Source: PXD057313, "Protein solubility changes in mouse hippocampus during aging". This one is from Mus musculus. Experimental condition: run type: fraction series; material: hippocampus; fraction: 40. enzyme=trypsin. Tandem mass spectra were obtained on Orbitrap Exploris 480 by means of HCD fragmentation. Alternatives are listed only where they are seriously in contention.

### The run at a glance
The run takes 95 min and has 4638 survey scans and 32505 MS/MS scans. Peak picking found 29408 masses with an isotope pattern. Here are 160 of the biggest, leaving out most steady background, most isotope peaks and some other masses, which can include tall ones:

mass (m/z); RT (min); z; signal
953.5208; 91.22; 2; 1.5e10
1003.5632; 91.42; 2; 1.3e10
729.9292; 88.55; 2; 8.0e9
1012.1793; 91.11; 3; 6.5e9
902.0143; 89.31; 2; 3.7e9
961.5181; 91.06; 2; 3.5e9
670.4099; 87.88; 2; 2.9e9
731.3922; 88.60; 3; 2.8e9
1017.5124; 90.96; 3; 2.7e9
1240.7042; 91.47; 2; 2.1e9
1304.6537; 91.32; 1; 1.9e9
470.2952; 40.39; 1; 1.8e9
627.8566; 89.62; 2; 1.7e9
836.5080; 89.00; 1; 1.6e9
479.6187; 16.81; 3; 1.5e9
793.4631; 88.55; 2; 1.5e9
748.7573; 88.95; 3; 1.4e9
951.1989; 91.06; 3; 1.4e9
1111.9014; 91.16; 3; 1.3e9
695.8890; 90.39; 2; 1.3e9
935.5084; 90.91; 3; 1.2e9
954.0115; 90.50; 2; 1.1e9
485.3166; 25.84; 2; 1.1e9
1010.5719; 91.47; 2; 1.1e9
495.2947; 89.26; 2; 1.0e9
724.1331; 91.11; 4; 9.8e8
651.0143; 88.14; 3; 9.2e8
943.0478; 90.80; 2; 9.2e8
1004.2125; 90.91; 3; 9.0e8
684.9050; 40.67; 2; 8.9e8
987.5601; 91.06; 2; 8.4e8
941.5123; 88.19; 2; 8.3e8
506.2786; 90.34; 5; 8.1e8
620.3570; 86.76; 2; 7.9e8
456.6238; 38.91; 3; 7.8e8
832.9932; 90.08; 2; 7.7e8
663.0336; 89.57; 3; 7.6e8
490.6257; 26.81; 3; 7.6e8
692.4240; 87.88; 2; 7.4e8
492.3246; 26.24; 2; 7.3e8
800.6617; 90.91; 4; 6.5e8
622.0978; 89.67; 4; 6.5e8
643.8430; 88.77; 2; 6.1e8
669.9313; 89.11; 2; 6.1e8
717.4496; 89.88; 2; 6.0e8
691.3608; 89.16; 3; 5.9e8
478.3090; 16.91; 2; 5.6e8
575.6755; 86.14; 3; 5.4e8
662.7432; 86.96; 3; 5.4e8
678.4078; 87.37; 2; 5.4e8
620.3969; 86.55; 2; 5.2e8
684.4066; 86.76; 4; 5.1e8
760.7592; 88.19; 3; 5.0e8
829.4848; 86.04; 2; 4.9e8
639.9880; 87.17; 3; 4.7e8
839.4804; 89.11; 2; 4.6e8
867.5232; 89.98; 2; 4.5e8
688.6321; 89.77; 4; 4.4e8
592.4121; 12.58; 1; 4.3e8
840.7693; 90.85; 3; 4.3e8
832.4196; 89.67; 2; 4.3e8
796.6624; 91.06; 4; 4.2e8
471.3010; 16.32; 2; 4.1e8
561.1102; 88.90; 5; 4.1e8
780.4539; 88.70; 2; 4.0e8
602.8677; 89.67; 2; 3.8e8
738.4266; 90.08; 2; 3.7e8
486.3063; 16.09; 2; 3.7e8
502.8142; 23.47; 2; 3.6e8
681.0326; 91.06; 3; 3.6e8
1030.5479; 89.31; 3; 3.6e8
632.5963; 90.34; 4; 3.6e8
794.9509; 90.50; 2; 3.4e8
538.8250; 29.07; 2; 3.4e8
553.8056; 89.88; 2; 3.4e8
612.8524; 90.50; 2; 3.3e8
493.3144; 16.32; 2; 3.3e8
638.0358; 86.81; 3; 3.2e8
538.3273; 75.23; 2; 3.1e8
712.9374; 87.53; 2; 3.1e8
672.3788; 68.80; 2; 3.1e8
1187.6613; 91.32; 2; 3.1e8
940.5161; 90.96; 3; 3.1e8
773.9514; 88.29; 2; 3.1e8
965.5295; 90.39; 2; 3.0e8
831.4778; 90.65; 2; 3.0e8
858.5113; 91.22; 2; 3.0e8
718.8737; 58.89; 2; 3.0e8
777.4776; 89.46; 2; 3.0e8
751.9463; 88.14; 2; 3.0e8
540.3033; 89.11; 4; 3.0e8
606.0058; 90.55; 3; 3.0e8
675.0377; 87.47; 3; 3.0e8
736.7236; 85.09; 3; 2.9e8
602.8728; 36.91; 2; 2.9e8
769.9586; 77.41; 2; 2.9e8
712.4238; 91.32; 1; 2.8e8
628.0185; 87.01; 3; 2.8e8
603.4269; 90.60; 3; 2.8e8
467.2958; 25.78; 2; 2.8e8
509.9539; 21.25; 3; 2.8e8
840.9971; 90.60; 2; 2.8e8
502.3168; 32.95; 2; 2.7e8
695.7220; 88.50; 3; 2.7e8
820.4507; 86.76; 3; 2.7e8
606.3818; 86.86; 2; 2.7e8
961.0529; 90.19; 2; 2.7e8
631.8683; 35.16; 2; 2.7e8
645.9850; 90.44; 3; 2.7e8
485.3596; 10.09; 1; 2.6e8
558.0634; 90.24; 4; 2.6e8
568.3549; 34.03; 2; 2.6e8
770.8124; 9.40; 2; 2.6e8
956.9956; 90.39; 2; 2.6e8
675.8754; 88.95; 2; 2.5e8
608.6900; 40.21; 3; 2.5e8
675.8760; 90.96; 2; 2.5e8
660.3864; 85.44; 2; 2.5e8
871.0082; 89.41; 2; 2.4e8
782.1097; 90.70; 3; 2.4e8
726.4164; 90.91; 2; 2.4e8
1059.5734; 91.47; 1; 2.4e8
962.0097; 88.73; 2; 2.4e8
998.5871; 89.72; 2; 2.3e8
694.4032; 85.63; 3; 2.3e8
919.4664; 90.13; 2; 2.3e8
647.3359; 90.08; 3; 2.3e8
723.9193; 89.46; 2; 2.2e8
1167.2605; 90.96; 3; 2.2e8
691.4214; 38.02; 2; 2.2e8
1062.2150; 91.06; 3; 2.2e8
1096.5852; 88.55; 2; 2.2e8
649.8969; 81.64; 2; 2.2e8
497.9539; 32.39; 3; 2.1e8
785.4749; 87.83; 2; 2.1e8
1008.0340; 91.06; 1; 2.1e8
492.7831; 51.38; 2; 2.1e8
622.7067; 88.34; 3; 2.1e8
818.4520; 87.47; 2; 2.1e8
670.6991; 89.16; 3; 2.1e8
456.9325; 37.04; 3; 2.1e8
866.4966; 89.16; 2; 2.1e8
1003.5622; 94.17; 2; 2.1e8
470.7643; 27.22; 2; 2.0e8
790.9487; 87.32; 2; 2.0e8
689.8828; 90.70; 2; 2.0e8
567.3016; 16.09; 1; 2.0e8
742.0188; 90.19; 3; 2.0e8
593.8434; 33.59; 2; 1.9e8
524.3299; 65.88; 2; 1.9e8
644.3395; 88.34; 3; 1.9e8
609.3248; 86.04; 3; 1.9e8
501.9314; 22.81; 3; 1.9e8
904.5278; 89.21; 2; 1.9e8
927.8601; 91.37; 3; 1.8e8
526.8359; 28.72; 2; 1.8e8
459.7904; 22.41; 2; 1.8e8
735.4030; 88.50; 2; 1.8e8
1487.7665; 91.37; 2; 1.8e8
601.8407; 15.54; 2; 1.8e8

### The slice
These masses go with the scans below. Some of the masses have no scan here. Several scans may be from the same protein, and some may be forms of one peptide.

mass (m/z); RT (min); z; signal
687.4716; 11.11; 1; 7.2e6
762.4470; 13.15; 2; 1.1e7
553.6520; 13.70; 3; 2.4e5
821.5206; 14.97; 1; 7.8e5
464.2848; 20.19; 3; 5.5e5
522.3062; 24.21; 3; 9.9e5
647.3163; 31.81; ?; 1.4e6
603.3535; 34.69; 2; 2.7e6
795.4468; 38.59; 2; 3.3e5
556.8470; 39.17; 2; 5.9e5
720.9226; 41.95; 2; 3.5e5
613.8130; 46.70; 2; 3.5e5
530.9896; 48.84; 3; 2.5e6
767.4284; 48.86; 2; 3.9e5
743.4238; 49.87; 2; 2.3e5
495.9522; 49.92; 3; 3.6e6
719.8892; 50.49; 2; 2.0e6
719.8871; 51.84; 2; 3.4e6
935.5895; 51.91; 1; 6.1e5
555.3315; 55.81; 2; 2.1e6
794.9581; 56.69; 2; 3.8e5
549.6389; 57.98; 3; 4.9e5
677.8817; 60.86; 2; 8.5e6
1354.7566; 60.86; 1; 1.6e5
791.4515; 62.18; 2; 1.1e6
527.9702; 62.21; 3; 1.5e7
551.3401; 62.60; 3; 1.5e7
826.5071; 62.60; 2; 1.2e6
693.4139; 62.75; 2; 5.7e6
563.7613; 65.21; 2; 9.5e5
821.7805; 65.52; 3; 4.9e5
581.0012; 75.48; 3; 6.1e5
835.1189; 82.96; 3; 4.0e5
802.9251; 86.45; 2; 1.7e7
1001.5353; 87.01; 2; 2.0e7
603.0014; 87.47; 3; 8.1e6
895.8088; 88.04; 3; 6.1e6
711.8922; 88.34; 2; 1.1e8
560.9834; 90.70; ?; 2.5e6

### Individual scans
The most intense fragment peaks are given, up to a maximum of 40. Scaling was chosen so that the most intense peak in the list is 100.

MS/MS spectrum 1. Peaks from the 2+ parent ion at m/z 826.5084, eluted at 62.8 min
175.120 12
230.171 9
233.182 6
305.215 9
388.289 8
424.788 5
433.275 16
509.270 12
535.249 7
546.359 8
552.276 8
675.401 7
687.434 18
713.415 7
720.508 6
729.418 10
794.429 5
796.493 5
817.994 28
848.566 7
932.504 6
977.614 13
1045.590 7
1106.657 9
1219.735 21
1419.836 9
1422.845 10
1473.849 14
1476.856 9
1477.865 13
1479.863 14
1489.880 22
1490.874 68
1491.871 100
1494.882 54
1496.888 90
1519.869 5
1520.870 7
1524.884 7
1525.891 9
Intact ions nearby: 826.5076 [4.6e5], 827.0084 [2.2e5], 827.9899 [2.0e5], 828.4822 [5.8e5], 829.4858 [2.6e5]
Leading candidate: [TMTpro]-QIEEQIK[TMTpro]R
Probability: 99%
Peak labels:
  175.120 y1 +R
  720.508 y3 +IK[TMTpro]
  848.566 y4 +Q
  424.788 y4 2+
  977.614 y5 +E
  1106.657 y6 +E
  1219.735 y7 +I
  433.275 b1 +[TMTpro]-Q
  546.359 b2 +I
  675.401 b3 +E
  932.504 b5 +EQ
  1045.590 b6 +I
  817.994 precursor-NH3 2+
  305.215 tag ion

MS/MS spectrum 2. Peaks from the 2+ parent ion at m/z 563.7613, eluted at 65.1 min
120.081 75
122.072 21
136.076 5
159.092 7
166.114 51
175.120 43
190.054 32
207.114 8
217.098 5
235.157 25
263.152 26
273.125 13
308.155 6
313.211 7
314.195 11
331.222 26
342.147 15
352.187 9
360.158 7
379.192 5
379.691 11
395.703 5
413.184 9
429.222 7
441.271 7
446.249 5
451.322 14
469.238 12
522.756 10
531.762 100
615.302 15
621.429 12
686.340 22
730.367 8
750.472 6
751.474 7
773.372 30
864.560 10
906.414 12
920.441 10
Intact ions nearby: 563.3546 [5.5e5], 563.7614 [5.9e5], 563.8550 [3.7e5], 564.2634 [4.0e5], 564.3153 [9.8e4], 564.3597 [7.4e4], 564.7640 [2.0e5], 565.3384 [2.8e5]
Leading candidate: [Acetyl]-M[Oxidation]FSAWDRR
Probability: 99%
Peak labels:
  175.120 y1 +R
  331.222 y2 +R
  446.249 y3 +D
  352.187 y5 2+ +AW
  395.703 y6 2+ +S
  469.238 y7 2+ +F
  190.054 b1 +[Acetyl]-M[Oxidation]
  313.211 y2-H2O
  314.195 y2-NH3
  429.222 y3-NH3
  615.302 y4-NH3
  308.155 y4-NH3 2+
  686.340 y5-NH3
  773.372 y6-NH3
  920.441 y7-NH3
  273.125 b2-CH4SO
  360.158 b3-CH4SO
  531.762 precursor-CH4SO 2+
  120.081 imm F
  159.092 imm W

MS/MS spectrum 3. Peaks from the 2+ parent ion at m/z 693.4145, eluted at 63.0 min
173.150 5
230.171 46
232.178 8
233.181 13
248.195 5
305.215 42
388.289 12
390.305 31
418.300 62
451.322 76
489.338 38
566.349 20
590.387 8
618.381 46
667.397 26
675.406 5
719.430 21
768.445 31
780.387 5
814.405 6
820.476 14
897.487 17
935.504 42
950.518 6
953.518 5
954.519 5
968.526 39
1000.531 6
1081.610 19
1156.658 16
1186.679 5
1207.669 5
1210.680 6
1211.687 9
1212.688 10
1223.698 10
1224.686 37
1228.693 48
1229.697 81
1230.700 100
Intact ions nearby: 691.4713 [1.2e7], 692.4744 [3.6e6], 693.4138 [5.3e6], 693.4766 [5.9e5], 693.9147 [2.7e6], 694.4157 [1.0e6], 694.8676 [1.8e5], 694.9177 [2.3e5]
Leading candidate: [TMTpro]-LAETTDK[TMTpro]
Probability: 99%
Peak labels:
  451.322 y1 +K[TMTpro]
  566.349 y2 +D
  667.397 y3 +T
  768.445 y4 +T
  897.487 y5 +E
  968.526 y6 +A
  418.300 b1 +[TMTpro]-L
  489.338 b2 +A
  618.381 b3 +E
  719.430 b4 +T
  820.476 b5 +T
  935.504 b6 +D
  950.518 y6-H2O
  390.305 a1
  590.387 a3
  305.215 tag ion

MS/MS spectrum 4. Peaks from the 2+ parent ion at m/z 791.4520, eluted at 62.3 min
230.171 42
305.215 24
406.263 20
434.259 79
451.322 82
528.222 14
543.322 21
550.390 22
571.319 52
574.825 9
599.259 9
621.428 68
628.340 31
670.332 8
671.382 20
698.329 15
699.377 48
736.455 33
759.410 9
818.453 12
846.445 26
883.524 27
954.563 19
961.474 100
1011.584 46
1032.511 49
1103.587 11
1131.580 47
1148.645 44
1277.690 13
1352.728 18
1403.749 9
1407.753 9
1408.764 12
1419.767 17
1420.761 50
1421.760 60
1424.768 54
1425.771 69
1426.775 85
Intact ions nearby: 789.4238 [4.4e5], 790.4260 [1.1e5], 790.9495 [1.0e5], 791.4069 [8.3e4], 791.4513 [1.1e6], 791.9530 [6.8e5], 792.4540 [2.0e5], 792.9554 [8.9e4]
Leading candidate: [TMTpro]-EHGAFDAVK[TMTpro]
Probability: 99%
Peak labels:
  451.322 y1 +K[TMTpro]
  550.390 y2 +V
  621.428 y3 +A
  736.455 y4 +D
  883.524 y5 +F
  954.563 y6 +A
  1011.584 y7 +G
  1148.645 y8 +H
  574.825 y8 2+
  434.259 b1 +[TMTpro]-E
  571.319 b2 +H
  628.340 b3 +G
  699.377 b4 +A
  846.445 b5 +F
  961.474 b6 +D
  1032.511 b7 +A
  1131.580 b8 +V
  406.263 a1
  543.322 a2
  671.382 a4
  818.453 a5
  1103.587 a8
  305.215 tag ion

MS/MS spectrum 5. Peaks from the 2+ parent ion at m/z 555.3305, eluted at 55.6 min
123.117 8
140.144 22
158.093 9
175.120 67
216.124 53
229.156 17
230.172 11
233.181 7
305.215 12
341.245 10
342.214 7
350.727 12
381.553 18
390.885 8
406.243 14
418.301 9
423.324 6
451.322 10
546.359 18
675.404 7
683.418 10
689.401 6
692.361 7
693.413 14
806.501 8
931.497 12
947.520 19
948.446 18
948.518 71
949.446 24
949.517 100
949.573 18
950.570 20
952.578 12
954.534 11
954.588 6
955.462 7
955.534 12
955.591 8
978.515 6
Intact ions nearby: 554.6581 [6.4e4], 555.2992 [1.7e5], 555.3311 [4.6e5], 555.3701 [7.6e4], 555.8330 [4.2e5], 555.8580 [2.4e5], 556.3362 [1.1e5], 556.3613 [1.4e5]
Leading candidate: [TMTpro]-LSSTLER
Probability: 95%
Peak labels:
  175.120 y1 +R
  692.361 y6
  418.301 b1 +[TMTpro]-L
  693.413 b4 +SST
  806.501 b5 +L
  158.093 y1-NH3
  675.404 b4-H2O
  305.215 tag ion

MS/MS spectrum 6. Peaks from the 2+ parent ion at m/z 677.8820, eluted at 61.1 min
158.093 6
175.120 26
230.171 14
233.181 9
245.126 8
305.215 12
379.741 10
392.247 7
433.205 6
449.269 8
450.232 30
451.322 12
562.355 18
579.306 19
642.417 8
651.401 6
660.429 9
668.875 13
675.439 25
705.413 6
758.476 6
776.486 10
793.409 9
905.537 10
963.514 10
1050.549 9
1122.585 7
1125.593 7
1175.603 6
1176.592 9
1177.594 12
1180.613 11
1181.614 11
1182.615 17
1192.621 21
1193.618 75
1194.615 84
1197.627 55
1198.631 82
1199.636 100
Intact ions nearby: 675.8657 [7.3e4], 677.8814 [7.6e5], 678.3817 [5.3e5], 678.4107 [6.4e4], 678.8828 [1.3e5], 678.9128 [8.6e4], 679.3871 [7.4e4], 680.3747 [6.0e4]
Leading candidate: [TMTpro]-SGLLTETSSR
Probability: 99%
Peak labels:
  175.120 y1 +R
  450.232 y4 +TSS
  793.409 y7 +LTE
  963.514 y9 +GL
  392.247 b1 +[TMTpro]-S
  449.269 b2 +G
  562.355 b3 +L
  675.439 b4 +L
  776.486 b5 +T
  905.537 b6 +E
  158.093 y1-NH3
  245.126 y2-NH3
  433.205 y4-NH3
  758.476 b5-H2O
  668.875 precursor-H2O 2+
  305.215 tag ion

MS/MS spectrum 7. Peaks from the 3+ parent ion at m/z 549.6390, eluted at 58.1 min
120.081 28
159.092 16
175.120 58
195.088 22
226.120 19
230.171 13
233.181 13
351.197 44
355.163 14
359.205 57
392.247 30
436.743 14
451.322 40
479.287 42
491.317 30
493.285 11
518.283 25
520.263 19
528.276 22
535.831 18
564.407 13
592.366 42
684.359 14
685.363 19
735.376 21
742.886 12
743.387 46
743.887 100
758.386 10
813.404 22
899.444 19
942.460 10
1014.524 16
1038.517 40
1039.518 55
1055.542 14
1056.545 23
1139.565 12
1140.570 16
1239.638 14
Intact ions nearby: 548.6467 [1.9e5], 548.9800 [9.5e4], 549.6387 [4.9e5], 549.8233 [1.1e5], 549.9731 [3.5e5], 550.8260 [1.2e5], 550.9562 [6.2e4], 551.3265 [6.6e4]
Leading candidate: [TMTpro]-SVTPQEWRPSR
Probability: 90%
Peak labels:
  175.120 y1 +R
  359.205 y3 +PS
  351.197 y5 2+ +WR
  1055.542 y8 +PQE
  528.276 y8 2+
  392.247 b1 +[TMTpro]-S
  491.317 b2 +V
  592.366 b3 +T
  684.359 y5-NH3
  813.404 y6-NH3
  1038.517 y8-NH3
  1139.565 y9-NH3
  355.163 internal PQE
  159.092 imm W
  1140.570 y9-NH3 isotope

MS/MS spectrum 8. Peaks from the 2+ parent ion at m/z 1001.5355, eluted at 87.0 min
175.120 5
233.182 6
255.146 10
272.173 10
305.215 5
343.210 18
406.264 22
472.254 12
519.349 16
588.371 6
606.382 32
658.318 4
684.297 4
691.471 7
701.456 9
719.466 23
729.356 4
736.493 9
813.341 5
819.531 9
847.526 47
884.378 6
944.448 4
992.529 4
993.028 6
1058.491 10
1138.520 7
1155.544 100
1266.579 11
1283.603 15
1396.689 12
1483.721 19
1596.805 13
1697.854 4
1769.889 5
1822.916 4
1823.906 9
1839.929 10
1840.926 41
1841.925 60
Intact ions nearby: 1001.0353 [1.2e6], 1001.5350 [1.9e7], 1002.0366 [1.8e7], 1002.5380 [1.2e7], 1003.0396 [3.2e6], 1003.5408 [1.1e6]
Leading candidate: [TMTpro]-TLSLQPGGGGTAGEEAPR
Probability: 99%
Peak labels:
  175.120 y1 +R
  272.173 y2 +P
  343.210 y3 +A
  472.254 y4 +E
  658.318 y6 +GE
  729.356 y7 +A
  944.448 y10 +GGT
  1058.491 y12 +GG
  1155.544 y13 +P
  1283.603 y14 +Q
  1396.689 y15 +L
  1483.721 y16 +S
  1596.805 y17 +L
  406.264 b1 +[TMTpro]-T
  519.349 b2 +L
  606.382 b3 +S
  719.466 b4 +L
  847.526 b5 +Q
  255.146 y2-NH3
  1138.520 y13-NH3
  1266.579 y14-NH3
  588.371 b3-H2O
  701.456 b4-H2O
  691.471 a4
  819.531 a5
  992.529 precursor-H2O 2+
  993.028 precursor-NH3 2+
  305.215 tag ion

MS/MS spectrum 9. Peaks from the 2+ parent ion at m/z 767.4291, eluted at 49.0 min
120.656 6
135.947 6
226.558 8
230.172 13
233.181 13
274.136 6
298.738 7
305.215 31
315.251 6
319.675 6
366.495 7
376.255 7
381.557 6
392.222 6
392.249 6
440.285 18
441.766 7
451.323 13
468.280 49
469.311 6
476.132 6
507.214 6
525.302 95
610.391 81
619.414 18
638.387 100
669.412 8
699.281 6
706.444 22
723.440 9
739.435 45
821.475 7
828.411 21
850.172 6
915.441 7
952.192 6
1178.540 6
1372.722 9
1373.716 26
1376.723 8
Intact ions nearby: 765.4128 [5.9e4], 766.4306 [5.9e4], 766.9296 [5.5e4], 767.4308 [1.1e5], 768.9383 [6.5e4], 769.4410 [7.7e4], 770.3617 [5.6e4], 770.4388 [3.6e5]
Leading candidate: [TMTpro]-SSYADSPAK[TMTpro]
Probability: 90%
Peak labels:
  451.323 y1 +K[TMTpro]
  619.414 y3 +PA
  706.444 y4 +S
  821.475 y5 +D
  392.249 b1 +[TMTpro]-S
  828.411 b5
  915.441 b6 +S
  305.215 tag ion

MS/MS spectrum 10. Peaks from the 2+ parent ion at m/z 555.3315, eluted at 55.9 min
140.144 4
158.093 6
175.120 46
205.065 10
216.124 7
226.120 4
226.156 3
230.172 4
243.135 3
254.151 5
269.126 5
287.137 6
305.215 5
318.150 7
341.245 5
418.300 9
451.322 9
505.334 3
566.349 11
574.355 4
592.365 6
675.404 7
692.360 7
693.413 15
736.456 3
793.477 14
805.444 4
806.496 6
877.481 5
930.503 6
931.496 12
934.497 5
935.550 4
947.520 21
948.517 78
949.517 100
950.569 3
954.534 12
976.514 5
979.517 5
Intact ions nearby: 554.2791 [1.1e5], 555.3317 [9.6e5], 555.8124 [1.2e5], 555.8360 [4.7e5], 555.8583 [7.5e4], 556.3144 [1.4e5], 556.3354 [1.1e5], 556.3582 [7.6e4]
The same precursor as scan 5 and at about the same time. Recurring here: that scan's b1, b4, b5, y1 and y6.
Leading candidate: [TMTpro]-LSSTLER
Probability: 99%
Peak labels:
  175.120 y1 +R
  692.360 y6
  418.300 b1 +[TMTpro]-L
  505.334 b2 +S
  592.365 b3 +S
  693.413 b4 +T
  806.496 b5 +L
  935.550 b6 +E
  158.093 y1-NH3
  287.137 y2-NH3
  574.355 b3-H2O
  675.404 b4-H2O
  305.215 tag ion

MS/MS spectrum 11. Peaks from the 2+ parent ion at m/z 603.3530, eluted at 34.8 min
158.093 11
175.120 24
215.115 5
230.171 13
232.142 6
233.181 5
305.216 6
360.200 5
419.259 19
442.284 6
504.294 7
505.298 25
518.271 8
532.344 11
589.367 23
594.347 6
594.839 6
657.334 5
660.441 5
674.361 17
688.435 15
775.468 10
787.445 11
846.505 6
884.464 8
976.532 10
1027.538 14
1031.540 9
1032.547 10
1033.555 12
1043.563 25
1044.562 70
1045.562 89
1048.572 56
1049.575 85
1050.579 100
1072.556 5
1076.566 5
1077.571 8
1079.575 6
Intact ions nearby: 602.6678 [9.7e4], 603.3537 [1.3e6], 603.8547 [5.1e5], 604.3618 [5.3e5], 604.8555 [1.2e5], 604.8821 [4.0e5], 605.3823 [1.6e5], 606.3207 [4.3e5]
Leading candidate: [TMTpro]-NLGVSAQGR
Probability: 99%
Peak labels:
  175.120 y1 +R
  232.142 y2 +G
  360.200 y3 +Q
  518.271 y5 +SA
  674.361 y7 +GV
  787.445 y8 +L
  419.259 b1 +[TMTpro]-N
  532.344 b2 +L
  589.367 b3 +G
  688.435 b4 +V
  775.468 b5 +S
  846.505 b6 +A
  158.093 y1-NH3
  215.115 y2-NH3
  657.334 y7-NH3
  660.441 a4
  594.347 precursor-H2O 2+
  594.839 precursor-NH3 2+
  305.216 tag ion

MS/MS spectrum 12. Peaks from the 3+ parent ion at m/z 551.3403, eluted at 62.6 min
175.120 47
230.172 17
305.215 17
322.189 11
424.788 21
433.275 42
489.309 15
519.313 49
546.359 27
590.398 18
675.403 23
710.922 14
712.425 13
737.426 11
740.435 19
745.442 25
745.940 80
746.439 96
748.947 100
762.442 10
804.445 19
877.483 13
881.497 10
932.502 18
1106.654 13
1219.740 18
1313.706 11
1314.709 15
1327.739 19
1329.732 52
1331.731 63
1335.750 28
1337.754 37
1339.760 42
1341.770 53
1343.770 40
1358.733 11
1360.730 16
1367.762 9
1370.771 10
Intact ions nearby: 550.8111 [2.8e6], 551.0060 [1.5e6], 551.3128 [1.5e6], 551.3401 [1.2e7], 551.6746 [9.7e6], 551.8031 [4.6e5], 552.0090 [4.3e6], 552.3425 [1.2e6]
Same neutral mass as scan 1, in a different charge state and at about the same time. Recurring here: scan 1's b1, b2, b3, b5, y1, y4 2+, y6 and y7.
Leading candidate: [TMTpro]-QIEEQIK[TMTpro]R
Probability: 99%
Peak labels:
  175.120 y1 +R
  424.788 y4 2+ +QIK[TMTpro]
  489.309 y5 2+ +E
  1106.654 y6 +E
  1219.740 y7 +I
  433.275 b1 +[TMTpro]-Q
  546.359 b2 +I
  675.403 b3 +E
  804.445 b4 +E
  932.502 b5 +Q
  590.398 y2-NH3
  305.215 tag ion

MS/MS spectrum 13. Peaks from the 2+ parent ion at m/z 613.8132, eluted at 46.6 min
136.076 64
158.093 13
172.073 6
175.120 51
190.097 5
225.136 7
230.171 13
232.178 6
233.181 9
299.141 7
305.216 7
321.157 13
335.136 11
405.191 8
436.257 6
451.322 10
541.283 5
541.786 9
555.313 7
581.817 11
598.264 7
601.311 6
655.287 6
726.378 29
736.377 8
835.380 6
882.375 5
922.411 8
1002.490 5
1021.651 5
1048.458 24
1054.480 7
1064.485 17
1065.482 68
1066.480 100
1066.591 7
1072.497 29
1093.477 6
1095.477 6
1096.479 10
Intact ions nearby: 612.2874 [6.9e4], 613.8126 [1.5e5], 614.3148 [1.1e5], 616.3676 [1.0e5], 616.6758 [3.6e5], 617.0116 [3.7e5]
Leading candidate: [TMTpro]-SYGNYYR
Probability: 90%
Peak labels:
  175.120 y1 +R
  835.380 y6
  555.313 b2 +[TMTpro]-SY
  726.378 b4 +GN
  158.093 y1-NH3
  321.157 y2-NH3
  598.264 y4-NH3
  655.287 y5-NH3
  335.136 internal YGN
  136.076 imm Y
  305.216 tag ion

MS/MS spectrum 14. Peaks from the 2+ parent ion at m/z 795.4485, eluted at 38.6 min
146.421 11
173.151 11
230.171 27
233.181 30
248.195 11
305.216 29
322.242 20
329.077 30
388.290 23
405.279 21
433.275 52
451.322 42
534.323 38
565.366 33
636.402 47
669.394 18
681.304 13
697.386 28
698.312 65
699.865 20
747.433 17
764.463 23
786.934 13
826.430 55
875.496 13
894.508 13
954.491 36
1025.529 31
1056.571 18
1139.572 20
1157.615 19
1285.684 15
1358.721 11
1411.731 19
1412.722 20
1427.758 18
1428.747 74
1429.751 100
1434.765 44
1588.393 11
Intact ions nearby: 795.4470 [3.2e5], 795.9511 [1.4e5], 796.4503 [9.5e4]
Leading candidate: [TMTpro]-QTYEQANK[TMTpro]
Probability: 99%
Peak labels:
  451.322 y1 +K[TMTpro]
  565.366 y2 +N
  636.402 y3 +A
  764.463 y4 +Q
  1056.571 y6 +YE
  1157.615 y7 +T
  433.275 b1 +[TMTpro]-Q
  534.323 b2 +T
  697.386 b3 +Y
  826.430 b4 +E
  954.491 b5 +Q
  1025.529 b6 +A
  1139.572 b7 +N
  747.433 y4-NH3
  875.496 y5-H2O
  405.279 a1
  669.394 a3
  786.934 precursor-NH3 2+
  305.216 tag ion

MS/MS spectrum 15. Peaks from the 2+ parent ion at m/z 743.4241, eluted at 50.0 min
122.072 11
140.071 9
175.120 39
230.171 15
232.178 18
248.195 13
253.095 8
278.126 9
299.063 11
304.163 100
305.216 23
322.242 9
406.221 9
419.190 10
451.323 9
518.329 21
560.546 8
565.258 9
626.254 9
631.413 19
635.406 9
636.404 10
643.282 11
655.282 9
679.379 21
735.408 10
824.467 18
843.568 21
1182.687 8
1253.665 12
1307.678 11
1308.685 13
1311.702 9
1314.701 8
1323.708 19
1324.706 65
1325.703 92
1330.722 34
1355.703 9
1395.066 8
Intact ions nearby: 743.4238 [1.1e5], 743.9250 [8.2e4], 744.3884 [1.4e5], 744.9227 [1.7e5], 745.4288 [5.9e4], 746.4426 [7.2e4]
Leading candidate: [TMTpro]-GGVILVSHDER
Probability: 99%
Peak labels:
  175.120 y1 +R
  304.163 y2 +E
  419.190 y3 +D
  643.282 y5 +SH
  518.329 b3 +[TMTpro]-GGV
  631.413 b4 +I
  843.568 b6 +LV
  1182.687 b9 +SHD
  626.254 y5-NH3
  305.216 tag ion

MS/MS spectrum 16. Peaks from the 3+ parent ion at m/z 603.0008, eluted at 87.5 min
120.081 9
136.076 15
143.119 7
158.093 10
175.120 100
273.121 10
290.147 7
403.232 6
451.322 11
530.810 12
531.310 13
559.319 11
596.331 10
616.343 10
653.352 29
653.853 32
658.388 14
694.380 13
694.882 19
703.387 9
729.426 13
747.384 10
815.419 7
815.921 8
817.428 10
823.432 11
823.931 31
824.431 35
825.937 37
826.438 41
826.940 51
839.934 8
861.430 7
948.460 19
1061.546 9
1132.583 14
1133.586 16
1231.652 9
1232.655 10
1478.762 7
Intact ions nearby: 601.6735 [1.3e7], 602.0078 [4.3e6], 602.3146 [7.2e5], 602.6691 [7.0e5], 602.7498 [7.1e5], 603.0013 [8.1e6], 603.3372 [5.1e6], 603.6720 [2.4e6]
Leading candidate: [TMTpro]-DRVALSNMNVIDR
Probability: 99%
Peak labels:
  175.120 y1 +R
  290.147 y2 +D
  403.232 y3 +I
  616.343 y5 +NV
  747.384 y6 +M
  861.430 y7 +N
  948.460 y8 +S
  1061.546 y9 +L
  1132.583 y10 +A
  1231.652 y11 +V
  694.380 y12 2+ +R
  530.810 b7 2+
  596.331 b8 2+ +M
  653.352 b9 2+ +N
  158.093 y1-NH3
  273.121 y2-NH3
  559.319 b2-NH3
  658.388 b3-NH3
  729.426 b4-NH3
  531.310 b7 2+ isotope
  653.853 b9 2+ isotope
  694.882 y12 2+ isotope
  1133.586 y10 isotope
  1232.655 y11 isotope

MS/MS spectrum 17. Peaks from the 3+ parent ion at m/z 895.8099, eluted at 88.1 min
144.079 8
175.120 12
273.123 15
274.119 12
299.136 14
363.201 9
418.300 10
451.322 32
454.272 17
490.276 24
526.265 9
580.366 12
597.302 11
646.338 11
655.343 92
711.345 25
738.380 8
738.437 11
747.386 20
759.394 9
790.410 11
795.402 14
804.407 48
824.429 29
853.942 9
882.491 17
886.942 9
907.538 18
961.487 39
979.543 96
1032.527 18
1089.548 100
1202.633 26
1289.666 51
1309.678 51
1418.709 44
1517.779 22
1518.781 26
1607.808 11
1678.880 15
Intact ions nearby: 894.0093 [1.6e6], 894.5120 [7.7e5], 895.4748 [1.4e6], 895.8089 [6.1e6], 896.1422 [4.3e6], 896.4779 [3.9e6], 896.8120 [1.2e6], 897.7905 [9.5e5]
Leading candidate: [TMTpro]-RIAFDAESDPSNVPGSGTEK[TMTpro]
Probability: 90%
Peak labels:
  451.322 y1 +K[TMTpro]
  580.366 y2 +E
  738.437 y4 +GT
  882.491 y6 +GS
  979.543 y7 +P
  490.276 y7 2+
  907.538 b5
  454.272 b5 2+
  1309.678 b9
  655.343 b9 2+
  747.386 b11 2+ +PS
  1607.808 b12 +N
  804.407 b12 2+
  853.942 b13 2+ +V
  646.338 b9-H2O 2+
  738.380 b11-H2O 2+
  795.402 b12-H2O 2+
  299.136 internal PSN

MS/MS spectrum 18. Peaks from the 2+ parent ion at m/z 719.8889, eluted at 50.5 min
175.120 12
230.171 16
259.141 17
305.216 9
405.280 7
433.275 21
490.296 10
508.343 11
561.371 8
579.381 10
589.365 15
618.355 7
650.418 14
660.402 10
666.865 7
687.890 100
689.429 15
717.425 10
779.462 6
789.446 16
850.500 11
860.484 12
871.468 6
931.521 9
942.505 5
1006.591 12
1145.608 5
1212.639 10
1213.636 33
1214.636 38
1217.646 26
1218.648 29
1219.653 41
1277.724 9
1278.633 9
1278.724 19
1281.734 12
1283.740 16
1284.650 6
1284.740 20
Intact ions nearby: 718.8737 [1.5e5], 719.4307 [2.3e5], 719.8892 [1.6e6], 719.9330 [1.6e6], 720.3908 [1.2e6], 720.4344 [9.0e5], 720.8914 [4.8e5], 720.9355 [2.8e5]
Leading candidate: [TMTpro]-GAAGGVM[Oxidation]GELTR
Probability: 90%
Peak labels:
  175.120 y1 +R
  433.275 b2 +[TMTpro]-GA
  618.355 b5 +AGG
  717.425 b6 +V
  259.141 y2-NH3
  871.468 y9-CH4SO
  942.505 y10-CH4SO
  1145.608 b10-H2O
  405.280 a2
  689.429 a6
  687.890 precursor-CH4SO 2+
  305.216 tag ion
Likely also present: [TMTpro]-QGVAEAAGK[TMTpro], 2+, precursor 719.93. Ions: b2 490.296, y2 508.343, y3 579.381, b3 589.365, y4 650.418, b4 660.402, y5 779.462, b5 789.446, y6 850.500, b6 860.484, b7 931.521, y8 1006.591

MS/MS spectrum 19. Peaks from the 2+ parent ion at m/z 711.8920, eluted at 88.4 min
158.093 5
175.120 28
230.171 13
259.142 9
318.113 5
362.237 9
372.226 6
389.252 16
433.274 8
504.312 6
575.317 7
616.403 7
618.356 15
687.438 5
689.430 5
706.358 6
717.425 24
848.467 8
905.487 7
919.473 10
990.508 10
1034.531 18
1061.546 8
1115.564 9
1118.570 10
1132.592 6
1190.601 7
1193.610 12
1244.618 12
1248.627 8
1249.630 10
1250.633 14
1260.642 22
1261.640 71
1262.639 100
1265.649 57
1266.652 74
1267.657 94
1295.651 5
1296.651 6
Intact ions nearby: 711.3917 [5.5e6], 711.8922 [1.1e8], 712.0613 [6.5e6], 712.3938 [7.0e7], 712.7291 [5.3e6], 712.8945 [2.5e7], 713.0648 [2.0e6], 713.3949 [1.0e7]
Against scan 18, the neutral mass is about 15.99 Da lighter. The peaks in common include that scan's b2, b5, b6 and y1.
Leading candidate: [TMTpro]-GAAGGVMGELTR
Probability: 99%
Peak labels:
  175.120 y1 +R
  389.252 y3 +LT
  575.317 y5 +GE
  706.358 y6 +M
  919.473 y9 +GGV
  990.508 y10 +A
  1061.546 y11 +A
  362.237 b1 +[TMTpro]-G
  433.274 b2 +A
  504.312 b3 +A
  618.356 b5 +GG
  717.425 b6 +V
  848.467 b7 +M
  905.487 b8 +G
  1034.531 b9 +E
  158.093 y1-NH3
  259.142 y2-NH3
  372.226 y3-NH3
  689.430 a6
  318.113 internal MGE

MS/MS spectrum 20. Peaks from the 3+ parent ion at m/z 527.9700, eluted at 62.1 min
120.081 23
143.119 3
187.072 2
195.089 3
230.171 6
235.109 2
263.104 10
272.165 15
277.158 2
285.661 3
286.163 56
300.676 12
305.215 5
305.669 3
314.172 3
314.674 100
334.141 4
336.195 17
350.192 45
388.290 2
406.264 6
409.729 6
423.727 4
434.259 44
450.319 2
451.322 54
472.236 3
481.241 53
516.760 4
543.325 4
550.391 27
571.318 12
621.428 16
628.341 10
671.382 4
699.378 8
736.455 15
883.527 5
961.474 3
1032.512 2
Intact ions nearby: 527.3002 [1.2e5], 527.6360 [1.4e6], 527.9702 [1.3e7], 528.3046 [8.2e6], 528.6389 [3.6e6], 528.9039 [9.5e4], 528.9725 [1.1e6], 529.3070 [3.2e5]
The same neutral mass as scan 4, in a different charge state and at about the same time. Recurring here: that scan's b4, b6, b7, y1, y2, y3, y4 and y5.
Leading candidate: [TMTpro]-EHGAFDAVK[TMTpro]
Probability: 99%
Peak labels:
  451.322 y1 +K[TMTpro]
  550.391 y2 +V
  621.428 y3 +A
  736.455 y4 +D
  883.527 y5 +F
  434.259 b1 +[TMTpro]-E
  571.318 b2 +H
  286.163 b2 2+
  628.341 b3 +G
  314.674 b3 2+
  699.378 b4 +A
  350.192 b4 2+
  423.727 b5 2+ +F
  961.474 b6 +D
  481.241 b6 2+
  1032.512 b7 +A
  516.760 b7 2+
  277.158 b2-H2O 2+
  305.669 b3-H2O 2+
  472.236 b6-H2O 2+
  406.264 a1
  543.325 a2
  671.382 a4
  187.072 internal DA
  195.089 internal HG
  235.109 internal FD-CO
  263.104 internal FD
  334.141 internal AFD
  120.081 imm F
  305.215 tag ion

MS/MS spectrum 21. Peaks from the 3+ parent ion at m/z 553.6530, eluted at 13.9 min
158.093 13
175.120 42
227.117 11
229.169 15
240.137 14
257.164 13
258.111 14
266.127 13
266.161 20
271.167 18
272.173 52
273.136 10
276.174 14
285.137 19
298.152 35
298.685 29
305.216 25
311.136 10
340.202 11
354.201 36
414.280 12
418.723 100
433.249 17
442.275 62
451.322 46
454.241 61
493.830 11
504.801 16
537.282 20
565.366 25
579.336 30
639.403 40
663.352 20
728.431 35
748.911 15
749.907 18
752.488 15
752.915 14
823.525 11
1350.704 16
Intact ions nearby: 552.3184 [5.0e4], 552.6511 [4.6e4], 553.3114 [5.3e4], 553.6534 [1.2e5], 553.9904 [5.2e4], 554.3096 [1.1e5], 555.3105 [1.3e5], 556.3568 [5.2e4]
Leading candidate: [TMTpro]-HHQEALSTK[TMTpro]
Probability: 90%
Peak labels:
  451.322 y1 +K[TMTpro]
  639.403 y3 +ST
  752.488 y4 +L
  823.525 y5 +A
  442.275 b1 +[TMTpro]-H
  579.336 b2 +H
  354.201 b3 2+ +Q
  418.723 b4 2+ +E
  454.241 b5 2+ +A
  414.280 a1
  258.111 internal QE
  266.127 internal HQ
  305.216 tag ion

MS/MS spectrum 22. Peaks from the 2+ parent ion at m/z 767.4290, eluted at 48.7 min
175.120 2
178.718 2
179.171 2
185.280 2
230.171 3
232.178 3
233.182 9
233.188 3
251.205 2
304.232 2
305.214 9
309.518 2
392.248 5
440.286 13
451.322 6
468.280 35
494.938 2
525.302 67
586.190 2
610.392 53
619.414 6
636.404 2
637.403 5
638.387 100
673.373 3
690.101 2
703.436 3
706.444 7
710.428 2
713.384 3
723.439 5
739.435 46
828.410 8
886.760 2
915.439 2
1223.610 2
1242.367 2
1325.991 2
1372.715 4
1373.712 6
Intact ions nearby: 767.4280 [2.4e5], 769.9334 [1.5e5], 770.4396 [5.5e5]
The same precursor as scan 9 and at about the same time. Recurring here: that scan's b1, b5, b6, y1, y3 and y4.
Leading candidate: [TMTpro]-SSYADSPAK[TMTpro]
Probability: 90%
Peak labels:
  451.322 y1 +K[TMTpro]
  619.414 y3 +PA
  706.444 y4 +S
  392.248 b1 +[TMTpro]-S
  713.384 b4 +SYA
  828.410 b5 +D
  915.439 b6 +S
  305.214 tag ion

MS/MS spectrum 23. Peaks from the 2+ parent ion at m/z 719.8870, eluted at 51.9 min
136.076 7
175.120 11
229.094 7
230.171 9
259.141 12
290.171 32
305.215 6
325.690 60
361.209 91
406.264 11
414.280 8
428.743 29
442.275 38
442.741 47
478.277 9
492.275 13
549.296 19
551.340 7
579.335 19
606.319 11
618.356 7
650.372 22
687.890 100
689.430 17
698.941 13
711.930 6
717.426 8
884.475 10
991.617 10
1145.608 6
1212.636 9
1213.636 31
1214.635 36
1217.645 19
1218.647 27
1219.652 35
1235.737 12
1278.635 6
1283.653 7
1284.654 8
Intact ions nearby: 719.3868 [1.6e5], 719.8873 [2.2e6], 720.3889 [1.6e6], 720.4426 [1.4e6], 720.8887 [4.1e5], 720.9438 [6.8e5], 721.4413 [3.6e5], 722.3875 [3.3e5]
The same precursor as scan 18. Recurring here: that scan's b5, b6 and y1.
Leading candidate: [TMTpro]-GAAGGVM[Oxidation]GELTR
Probability: 90%
Peak labels:
  175.120 y1 +R
  618.356 b5
  717.426 b6 +V
  259.141 y2-NH3
  1145.608 b10-H2O
  689.430 a6
  687.890 precursor-CH4SO 2+
  305.215 tag ion

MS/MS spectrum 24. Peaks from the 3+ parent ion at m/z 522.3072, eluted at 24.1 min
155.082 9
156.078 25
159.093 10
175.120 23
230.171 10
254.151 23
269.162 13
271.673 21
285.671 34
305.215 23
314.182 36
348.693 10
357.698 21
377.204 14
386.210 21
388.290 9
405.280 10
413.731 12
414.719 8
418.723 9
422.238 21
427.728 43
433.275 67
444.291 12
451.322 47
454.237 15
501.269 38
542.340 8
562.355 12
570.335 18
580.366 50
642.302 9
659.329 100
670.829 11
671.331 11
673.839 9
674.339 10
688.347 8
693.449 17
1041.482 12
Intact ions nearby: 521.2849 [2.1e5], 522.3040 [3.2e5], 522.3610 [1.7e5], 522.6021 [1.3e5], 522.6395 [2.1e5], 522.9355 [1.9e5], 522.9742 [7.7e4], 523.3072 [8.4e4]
Leading candidate: [TMTpro]-QHGSGTLEK[TMTpro]
Probability: 99%
Peak labels:
  451.322 y1 +K[TMTpro]
  580.366 y2 +E
  693.449 y3 +L
  433.275 b1 +[TMTpro]-Q
  570.335 b2 +H
  285.671 b2 2+
  314.182 b3 2+ +G
  357.698 b4 2+ +S
  386.210 b5 2+ +G
  562.355 y2-H2O
  348.693 b4-H2O 2+
  377.204 b5-H2O 2+
  427.728 b6-H2O 2+
  405.280 a1
  542.340 a2
  305.215 tag ion

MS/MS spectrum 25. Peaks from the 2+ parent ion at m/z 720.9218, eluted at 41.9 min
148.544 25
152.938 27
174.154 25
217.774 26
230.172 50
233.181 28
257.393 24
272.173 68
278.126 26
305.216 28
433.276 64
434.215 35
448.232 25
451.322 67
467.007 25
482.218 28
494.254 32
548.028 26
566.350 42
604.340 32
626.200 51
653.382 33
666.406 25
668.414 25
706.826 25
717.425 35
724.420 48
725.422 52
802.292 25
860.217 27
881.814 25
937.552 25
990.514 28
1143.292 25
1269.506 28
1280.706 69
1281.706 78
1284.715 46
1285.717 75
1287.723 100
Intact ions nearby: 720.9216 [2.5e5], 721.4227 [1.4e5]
Leading candidate: [TMTpro]-QNGIASDK[TMTpro]
Probability: 99%
Peak labels:
  451.322 y1 +K[TMTpro]
  566.350 y2 +D
  653.382 y3 +S
  724.420 y4 +A
  433.276 b1 +[TMTpro]-Q
  604.340 b3 +NG
  717.425 b4 +I
  990.514 b7 +ASD
  305.216 tag ion

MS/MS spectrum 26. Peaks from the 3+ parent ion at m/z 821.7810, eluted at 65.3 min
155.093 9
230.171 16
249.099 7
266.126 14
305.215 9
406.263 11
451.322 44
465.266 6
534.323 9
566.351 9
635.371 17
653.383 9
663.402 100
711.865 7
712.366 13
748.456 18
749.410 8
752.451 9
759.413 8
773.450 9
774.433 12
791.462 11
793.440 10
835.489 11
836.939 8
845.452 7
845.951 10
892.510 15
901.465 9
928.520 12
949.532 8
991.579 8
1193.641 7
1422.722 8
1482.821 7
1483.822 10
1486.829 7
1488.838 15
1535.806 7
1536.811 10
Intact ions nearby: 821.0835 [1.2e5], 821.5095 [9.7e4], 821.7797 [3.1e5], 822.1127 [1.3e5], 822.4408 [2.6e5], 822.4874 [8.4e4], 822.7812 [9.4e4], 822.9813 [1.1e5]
Leading candidate: [TMTpro]-TQTISNSGSANGIHQPDK[TMTpro]
Probability: 99%
Peak labels:
  451.322 y1 +K[TMTpro]
  566.351 y2 +D
  663.402 y3 +P
  791.462 y4 +Q
  928.520 y5 +H
  406.263 b1 +[TMTpro]-T
  534.323 b2 +Q
  635.371 b3 +T
  748.456 b4 +I
  835.489 b5 +S
  949.532 b6 +N
  1422.722 b12
  1535.806 b13 +I
  836.939 b14 2+ +H
  773.450 y4-H2O
  774.433 y4-NH3
  266.126 internal HQ
  305.215 tag ion
  1536.811 b13 isotope

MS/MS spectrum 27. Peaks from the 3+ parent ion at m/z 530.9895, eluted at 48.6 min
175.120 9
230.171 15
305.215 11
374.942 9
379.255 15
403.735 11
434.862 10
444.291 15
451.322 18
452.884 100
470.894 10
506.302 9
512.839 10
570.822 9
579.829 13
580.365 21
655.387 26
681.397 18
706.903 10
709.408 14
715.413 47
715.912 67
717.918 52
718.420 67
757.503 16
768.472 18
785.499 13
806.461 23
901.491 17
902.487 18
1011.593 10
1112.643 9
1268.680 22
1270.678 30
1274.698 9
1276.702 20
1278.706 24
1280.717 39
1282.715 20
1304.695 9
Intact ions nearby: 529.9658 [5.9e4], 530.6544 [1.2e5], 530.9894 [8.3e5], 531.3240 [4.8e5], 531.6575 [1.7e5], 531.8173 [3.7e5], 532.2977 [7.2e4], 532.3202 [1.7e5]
Leading candidate: [TMTpro]-RPGGLPEEK[TMTpro]
Probability: 99%
Peak labels:
  451.322 y1 +K[TMTpro]
  580.365 y2 +E
  709.408 y3 +E
  806.461 y4 +P
  403.735 y4 2+
  785.499 b5
  1011.593 b7 +PE
  506.302 b7 2+
  570.822 b8 2+ +E
  655.387 b4-NH3
  768.472 b5-NH3
  757.503 a5
  305.215 tag ion

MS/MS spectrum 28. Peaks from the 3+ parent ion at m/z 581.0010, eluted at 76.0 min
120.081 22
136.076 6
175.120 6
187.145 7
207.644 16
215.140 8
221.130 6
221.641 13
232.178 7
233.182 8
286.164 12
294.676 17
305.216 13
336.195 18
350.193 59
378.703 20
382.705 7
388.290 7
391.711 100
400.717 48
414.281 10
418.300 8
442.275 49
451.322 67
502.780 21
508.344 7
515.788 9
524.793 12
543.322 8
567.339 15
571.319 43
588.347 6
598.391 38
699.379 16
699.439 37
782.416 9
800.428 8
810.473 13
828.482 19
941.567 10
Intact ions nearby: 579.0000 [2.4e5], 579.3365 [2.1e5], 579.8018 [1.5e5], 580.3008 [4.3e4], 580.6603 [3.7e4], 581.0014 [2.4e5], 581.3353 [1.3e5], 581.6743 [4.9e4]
Leading candidate: [TMTpro]-HEQTLETFK[TMTpro]
Probability: 99%
Peak labels:
  451.322 y1 +K[TMTpro]
  598.391 y2 +F
  699.439 y3 +T
  828.482 y4 +E
  941.567 y5 +L
  442.275 b1 +[TMTpro]-H
  221.641 b1 2+
  571.319 b2 +E
  286.164 b2 2+
  699.379 b3 +Q
  350.193 b3 2+
  800.428 b4 +T
  400.717 b4 2+
  810.473 y4-H2O
  782.416 b4-H2O
  391.711 b4-H2O 2+
  414.281 a1
  543.322 a2
  187.145 internal TL-CO
  215.140 internal TL
  120.081 imm F
  305.216 tag ion

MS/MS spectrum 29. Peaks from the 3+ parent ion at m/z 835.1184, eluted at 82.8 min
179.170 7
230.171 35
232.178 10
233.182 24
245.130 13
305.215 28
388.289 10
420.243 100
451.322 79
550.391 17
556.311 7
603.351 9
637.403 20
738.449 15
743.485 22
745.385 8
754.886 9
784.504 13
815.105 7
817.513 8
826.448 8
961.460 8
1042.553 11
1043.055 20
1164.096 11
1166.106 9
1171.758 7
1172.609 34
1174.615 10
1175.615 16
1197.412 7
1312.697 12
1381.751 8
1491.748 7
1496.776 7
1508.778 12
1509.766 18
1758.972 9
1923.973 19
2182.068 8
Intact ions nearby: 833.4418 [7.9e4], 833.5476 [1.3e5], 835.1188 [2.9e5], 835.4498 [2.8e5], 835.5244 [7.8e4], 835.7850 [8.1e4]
Leading candidate: [TMTpro]-DPNNTDENEK[TMTpro]TWK[TMTpro]
Probability: 90%
Peak labels:
  451.322 y1 +K[TMTpro]
  637.403 y2 +W
  738.449 y3 +T
  1758.972 y9
  1042.553 y12 2+ +PNN
  420.243 b1 +[TMTpro]-D
  745.385 b4 +PNN
  961.460 b6 +TD
  603.351 a3
  305.215 tag ion
  1043.055 y12 2+ isotope

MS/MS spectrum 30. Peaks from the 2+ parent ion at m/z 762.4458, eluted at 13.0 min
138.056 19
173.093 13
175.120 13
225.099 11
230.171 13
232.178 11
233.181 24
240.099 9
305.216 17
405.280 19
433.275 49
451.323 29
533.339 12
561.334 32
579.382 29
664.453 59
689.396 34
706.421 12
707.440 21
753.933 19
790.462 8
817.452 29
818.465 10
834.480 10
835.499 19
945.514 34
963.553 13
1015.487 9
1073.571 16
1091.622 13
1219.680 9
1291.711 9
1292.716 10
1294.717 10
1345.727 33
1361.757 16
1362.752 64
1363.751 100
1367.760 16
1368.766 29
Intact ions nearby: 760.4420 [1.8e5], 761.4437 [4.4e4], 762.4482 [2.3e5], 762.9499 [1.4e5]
Leading candidate: [TMTpro]-QQQQQQK[TMTpro]
Probability: 99%
Peak labels:
  451.323 y1 +K[TMTpro]
  579.382 y2 +Q
  707.440 y3 +Q
  835.499 y4 +Q
  963.553 y5 +Q
  1091.622 y6 +Q
  433.275 b1 +[TMTpro]-Q
  561.334 b2 +Q
  689.396 b3 +Q
  817.452 b4 +Q
  945.514 b5 +Q
  1073.571 b6 +Q
  818.465 y4-NH3
  405.280 a1
  533.339 a2
  753.933 precursor-NH3 2+
  305.216 tag ion

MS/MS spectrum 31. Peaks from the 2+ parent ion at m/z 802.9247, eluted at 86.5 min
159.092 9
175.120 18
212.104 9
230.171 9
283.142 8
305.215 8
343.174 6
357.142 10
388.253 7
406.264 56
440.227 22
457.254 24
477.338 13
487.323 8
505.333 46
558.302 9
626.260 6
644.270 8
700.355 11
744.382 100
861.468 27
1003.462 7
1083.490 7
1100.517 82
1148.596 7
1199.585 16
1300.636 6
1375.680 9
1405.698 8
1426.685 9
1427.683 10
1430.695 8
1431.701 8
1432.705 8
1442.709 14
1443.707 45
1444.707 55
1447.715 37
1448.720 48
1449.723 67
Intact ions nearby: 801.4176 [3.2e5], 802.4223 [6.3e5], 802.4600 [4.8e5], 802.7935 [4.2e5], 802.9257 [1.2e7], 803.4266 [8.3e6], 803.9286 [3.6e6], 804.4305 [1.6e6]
Leading candidate: [TMTpro]-TVPGSDWTPNAR
Probability: 99%
Peak labels:
  175.120 y1 +R
  457.254 y4 +PNA
  558.302 y5 +T
  744.382 y6 +W
  1003.462 y9 +GSD
  1100.517 y10 +P
  1199.585 y11 +V
  406.264 b1 +[TMTpro]-T
  505.333 b2 +V
  861.468 b6
  1148.596 b8 +WT
  343.174 y3-NH3
  440.227 y4-NH3
  1083.490 y10-NH3
  487.323 b2-H2O
  477.338 a2
  212.104 internal PN
  283.142 internal PNA
  357.142 internal PGSD
  644.270 internal PGSDWT
  159.092 imm W
  305.215 tag ion

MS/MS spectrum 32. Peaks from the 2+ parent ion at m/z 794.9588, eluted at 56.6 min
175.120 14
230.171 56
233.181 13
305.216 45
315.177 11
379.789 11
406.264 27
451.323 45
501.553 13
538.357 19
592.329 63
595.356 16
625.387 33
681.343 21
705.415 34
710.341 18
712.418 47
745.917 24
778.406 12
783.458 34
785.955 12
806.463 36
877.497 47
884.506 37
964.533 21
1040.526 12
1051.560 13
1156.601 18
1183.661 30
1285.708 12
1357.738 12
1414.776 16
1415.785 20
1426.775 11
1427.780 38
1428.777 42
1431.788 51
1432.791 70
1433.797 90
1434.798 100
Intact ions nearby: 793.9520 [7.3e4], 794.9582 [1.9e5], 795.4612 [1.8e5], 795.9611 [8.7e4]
Leading candidate: [TMTpro]-TGEITASSSK[TMTpro]
Probability: 99%
Peak labels:
  451.323 y1 +K[TMTpro]
  538.357 y2 +S
  625.387 y3 +S
  712.418 y4 +S
  783.458 y5 +A
  884.506 y6 +T
  1183.661 y9 +GEI
  406.264 b1 +[TMTpro]-T
  592.329 b3 +GE
  705.415 b4 +I
  806.463 b5 +T
  877.497 b6 +A
  964.533 b7 +S
  1051.560 b8 +S
  785.955 precursor-H2O 2+
  305.216 tag ion

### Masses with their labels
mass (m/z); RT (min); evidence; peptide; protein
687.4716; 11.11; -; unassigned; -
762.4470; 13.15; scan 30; [TMTpro]-QQQQQQK[TMTpro]; Zfr (or a close relative)
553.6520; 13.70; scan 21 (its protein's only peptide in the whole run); [TMTpro]-HHQEALSTK[TMTpro]; Mybbp1a (rests on one peptide)
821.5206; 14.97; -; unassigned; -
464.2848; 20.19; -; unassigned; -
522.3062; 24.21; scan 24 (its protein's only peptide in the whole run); [TMTpro]-QHGSGTLEK[TMTpro]; Syt16 (rests on one peptide)
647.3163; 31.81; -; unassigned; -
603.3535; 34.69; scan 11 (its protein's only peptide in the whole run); [TMTpro]-NLGVSAQGR; D17h6s53e (rests on one peptide)
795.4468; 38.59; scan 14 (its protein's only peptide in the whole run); [TMTpro]-QTYEQANK[TMTpro]; Dlg3 (rests on one peptide)
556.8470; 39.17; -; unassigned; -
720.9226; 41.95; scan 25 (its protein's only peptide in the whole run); [TMTpro]-QNGIASDK[TMTpro]; Slc39a9 (rests on one peptide)
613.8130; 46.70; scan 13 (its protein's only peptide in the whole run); [TMTpro]-SYGNYYR; Pcdhga12 (rests on one peptide)
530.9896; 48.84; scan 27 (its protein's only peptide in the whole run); [TMTpro]-RPGGLPEEK[TMTpro]; Cdk5r2 (rests on one peptide)
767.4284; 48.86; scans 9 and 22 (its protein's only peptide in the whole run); [TMTpro]-SSYADSPAK[TMTpro]; Unc13c (rests on one peptide)
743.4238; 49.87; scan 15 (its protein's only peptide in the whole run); [TMTpro]-GGVILVSHDER; Abcf3 (rests on one peptide)
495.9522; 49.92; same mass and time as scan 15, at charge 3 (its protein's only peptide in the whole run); [TMTpro]-GGVILVSHDER; Abcf3 (rests on one peptide)
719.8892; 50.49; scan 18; [TMTpro]-GAAGGVM[Oxidation]GELTR; Stxbp5l
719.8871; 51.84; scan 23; [TMTpro]-GAAGGVM[Oxidation]GELTR; Stxbp5l
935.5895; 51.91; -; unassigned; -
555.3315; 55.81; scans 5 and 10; [TMTpro]-LSSTLER; Speg
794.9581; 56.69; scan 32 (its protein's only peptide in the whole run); [TMTpro]-TGEITASSSK[TMTpro]; Nploc4 (rests on one peptide)
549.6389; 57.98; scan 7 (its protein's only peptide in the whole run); [TMTpro]-SVTPQEWRPSR; Grip2 (rests on one peptide)
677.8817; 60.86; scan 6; [TMTpro]-SGLLTETSSR; Clip2
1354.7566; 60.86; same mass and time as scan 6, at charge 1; [TMTpro]-SGLLTETSSR; Clip2
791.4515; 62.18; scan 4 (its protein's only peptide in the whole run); [TMTpro]-EHGAFDAVK[TMTpro]; Mthfd1 (rests on one peptide)
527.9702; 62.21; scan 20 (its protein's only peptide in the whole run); [TMTpro]-EHGAFDAVK[TMTpro]; Mthfd1 (rests on one peptide)
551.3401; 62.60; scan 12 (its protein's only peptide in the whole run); [TMTpro]-QIEEQIK[TMTpro]R; Strn4 (rests on one peptide)
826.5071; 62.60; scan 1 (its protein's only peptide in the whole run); [TMTpro]-QIEEQIK[TMTpro]R; Strn4 (rests on one peptide)
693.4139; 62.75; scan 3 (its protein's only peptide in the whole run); [TMTpro]-LAETTDK[TMTpro]; Ptpn11 (rests on one peptide)
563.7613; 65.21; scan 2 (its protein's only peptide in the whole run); [Acetyl]-M[Oxidation]FSAWDRR; Cmtm5 (rests on one peptide)
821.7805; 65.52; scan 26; [TMTpro]-TQTISNSGSANGIHQPDK[TMTpro]; Clip2
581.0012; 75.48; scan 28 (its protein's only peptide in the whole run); [TMTpro]-HEQTLETFK[TMTpro]; Fgd1 (rests on one peptide)
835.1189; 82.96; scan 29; [TMTpro]-DPNNTDENEK[TMTpro]TWK[TMTpro]; Stxbp5l
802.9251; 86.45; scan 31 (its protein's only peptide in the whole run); [TMTpro]-TVPGSDWTPNAR; Mars1 (rests on one peptide)
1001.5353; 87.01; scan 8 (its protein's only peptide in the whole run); [TMTpro]-TLSLQPGGGGTAGEEAPR; Adgrb2 (rests on one peptide)
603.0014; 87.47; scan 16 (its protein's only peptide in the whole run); [TMTpro]-DRVALSNMNVIDR; Npepps (rests on one peptide)
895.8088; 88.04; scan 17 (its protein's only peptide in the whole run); [TMTpro]-RIAFDAESDPSNVPGSGTEK[TMTpro]; Elmo2 (rests on one peptide)
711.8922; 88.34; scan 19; [TMTpro]-GAAGGVMGELTR; Stxbp5l
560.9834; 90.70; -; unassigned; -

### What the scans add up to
- Scans 6 and 26: 2 peptides of CAP-Gly domain-containing linker protein 2 (Clip2, Q9Z0H8). These scans cover residues 338-347 and 1022-1039 of its 1047 residues.
- Scans 18, 19, 23 and 29: 2 peptides of Syntaxin-binding protein 5-like (Stxbp5l, Q5DQR4). These scans cover residues 917-929 and 1126-1137 of its 1185 residues.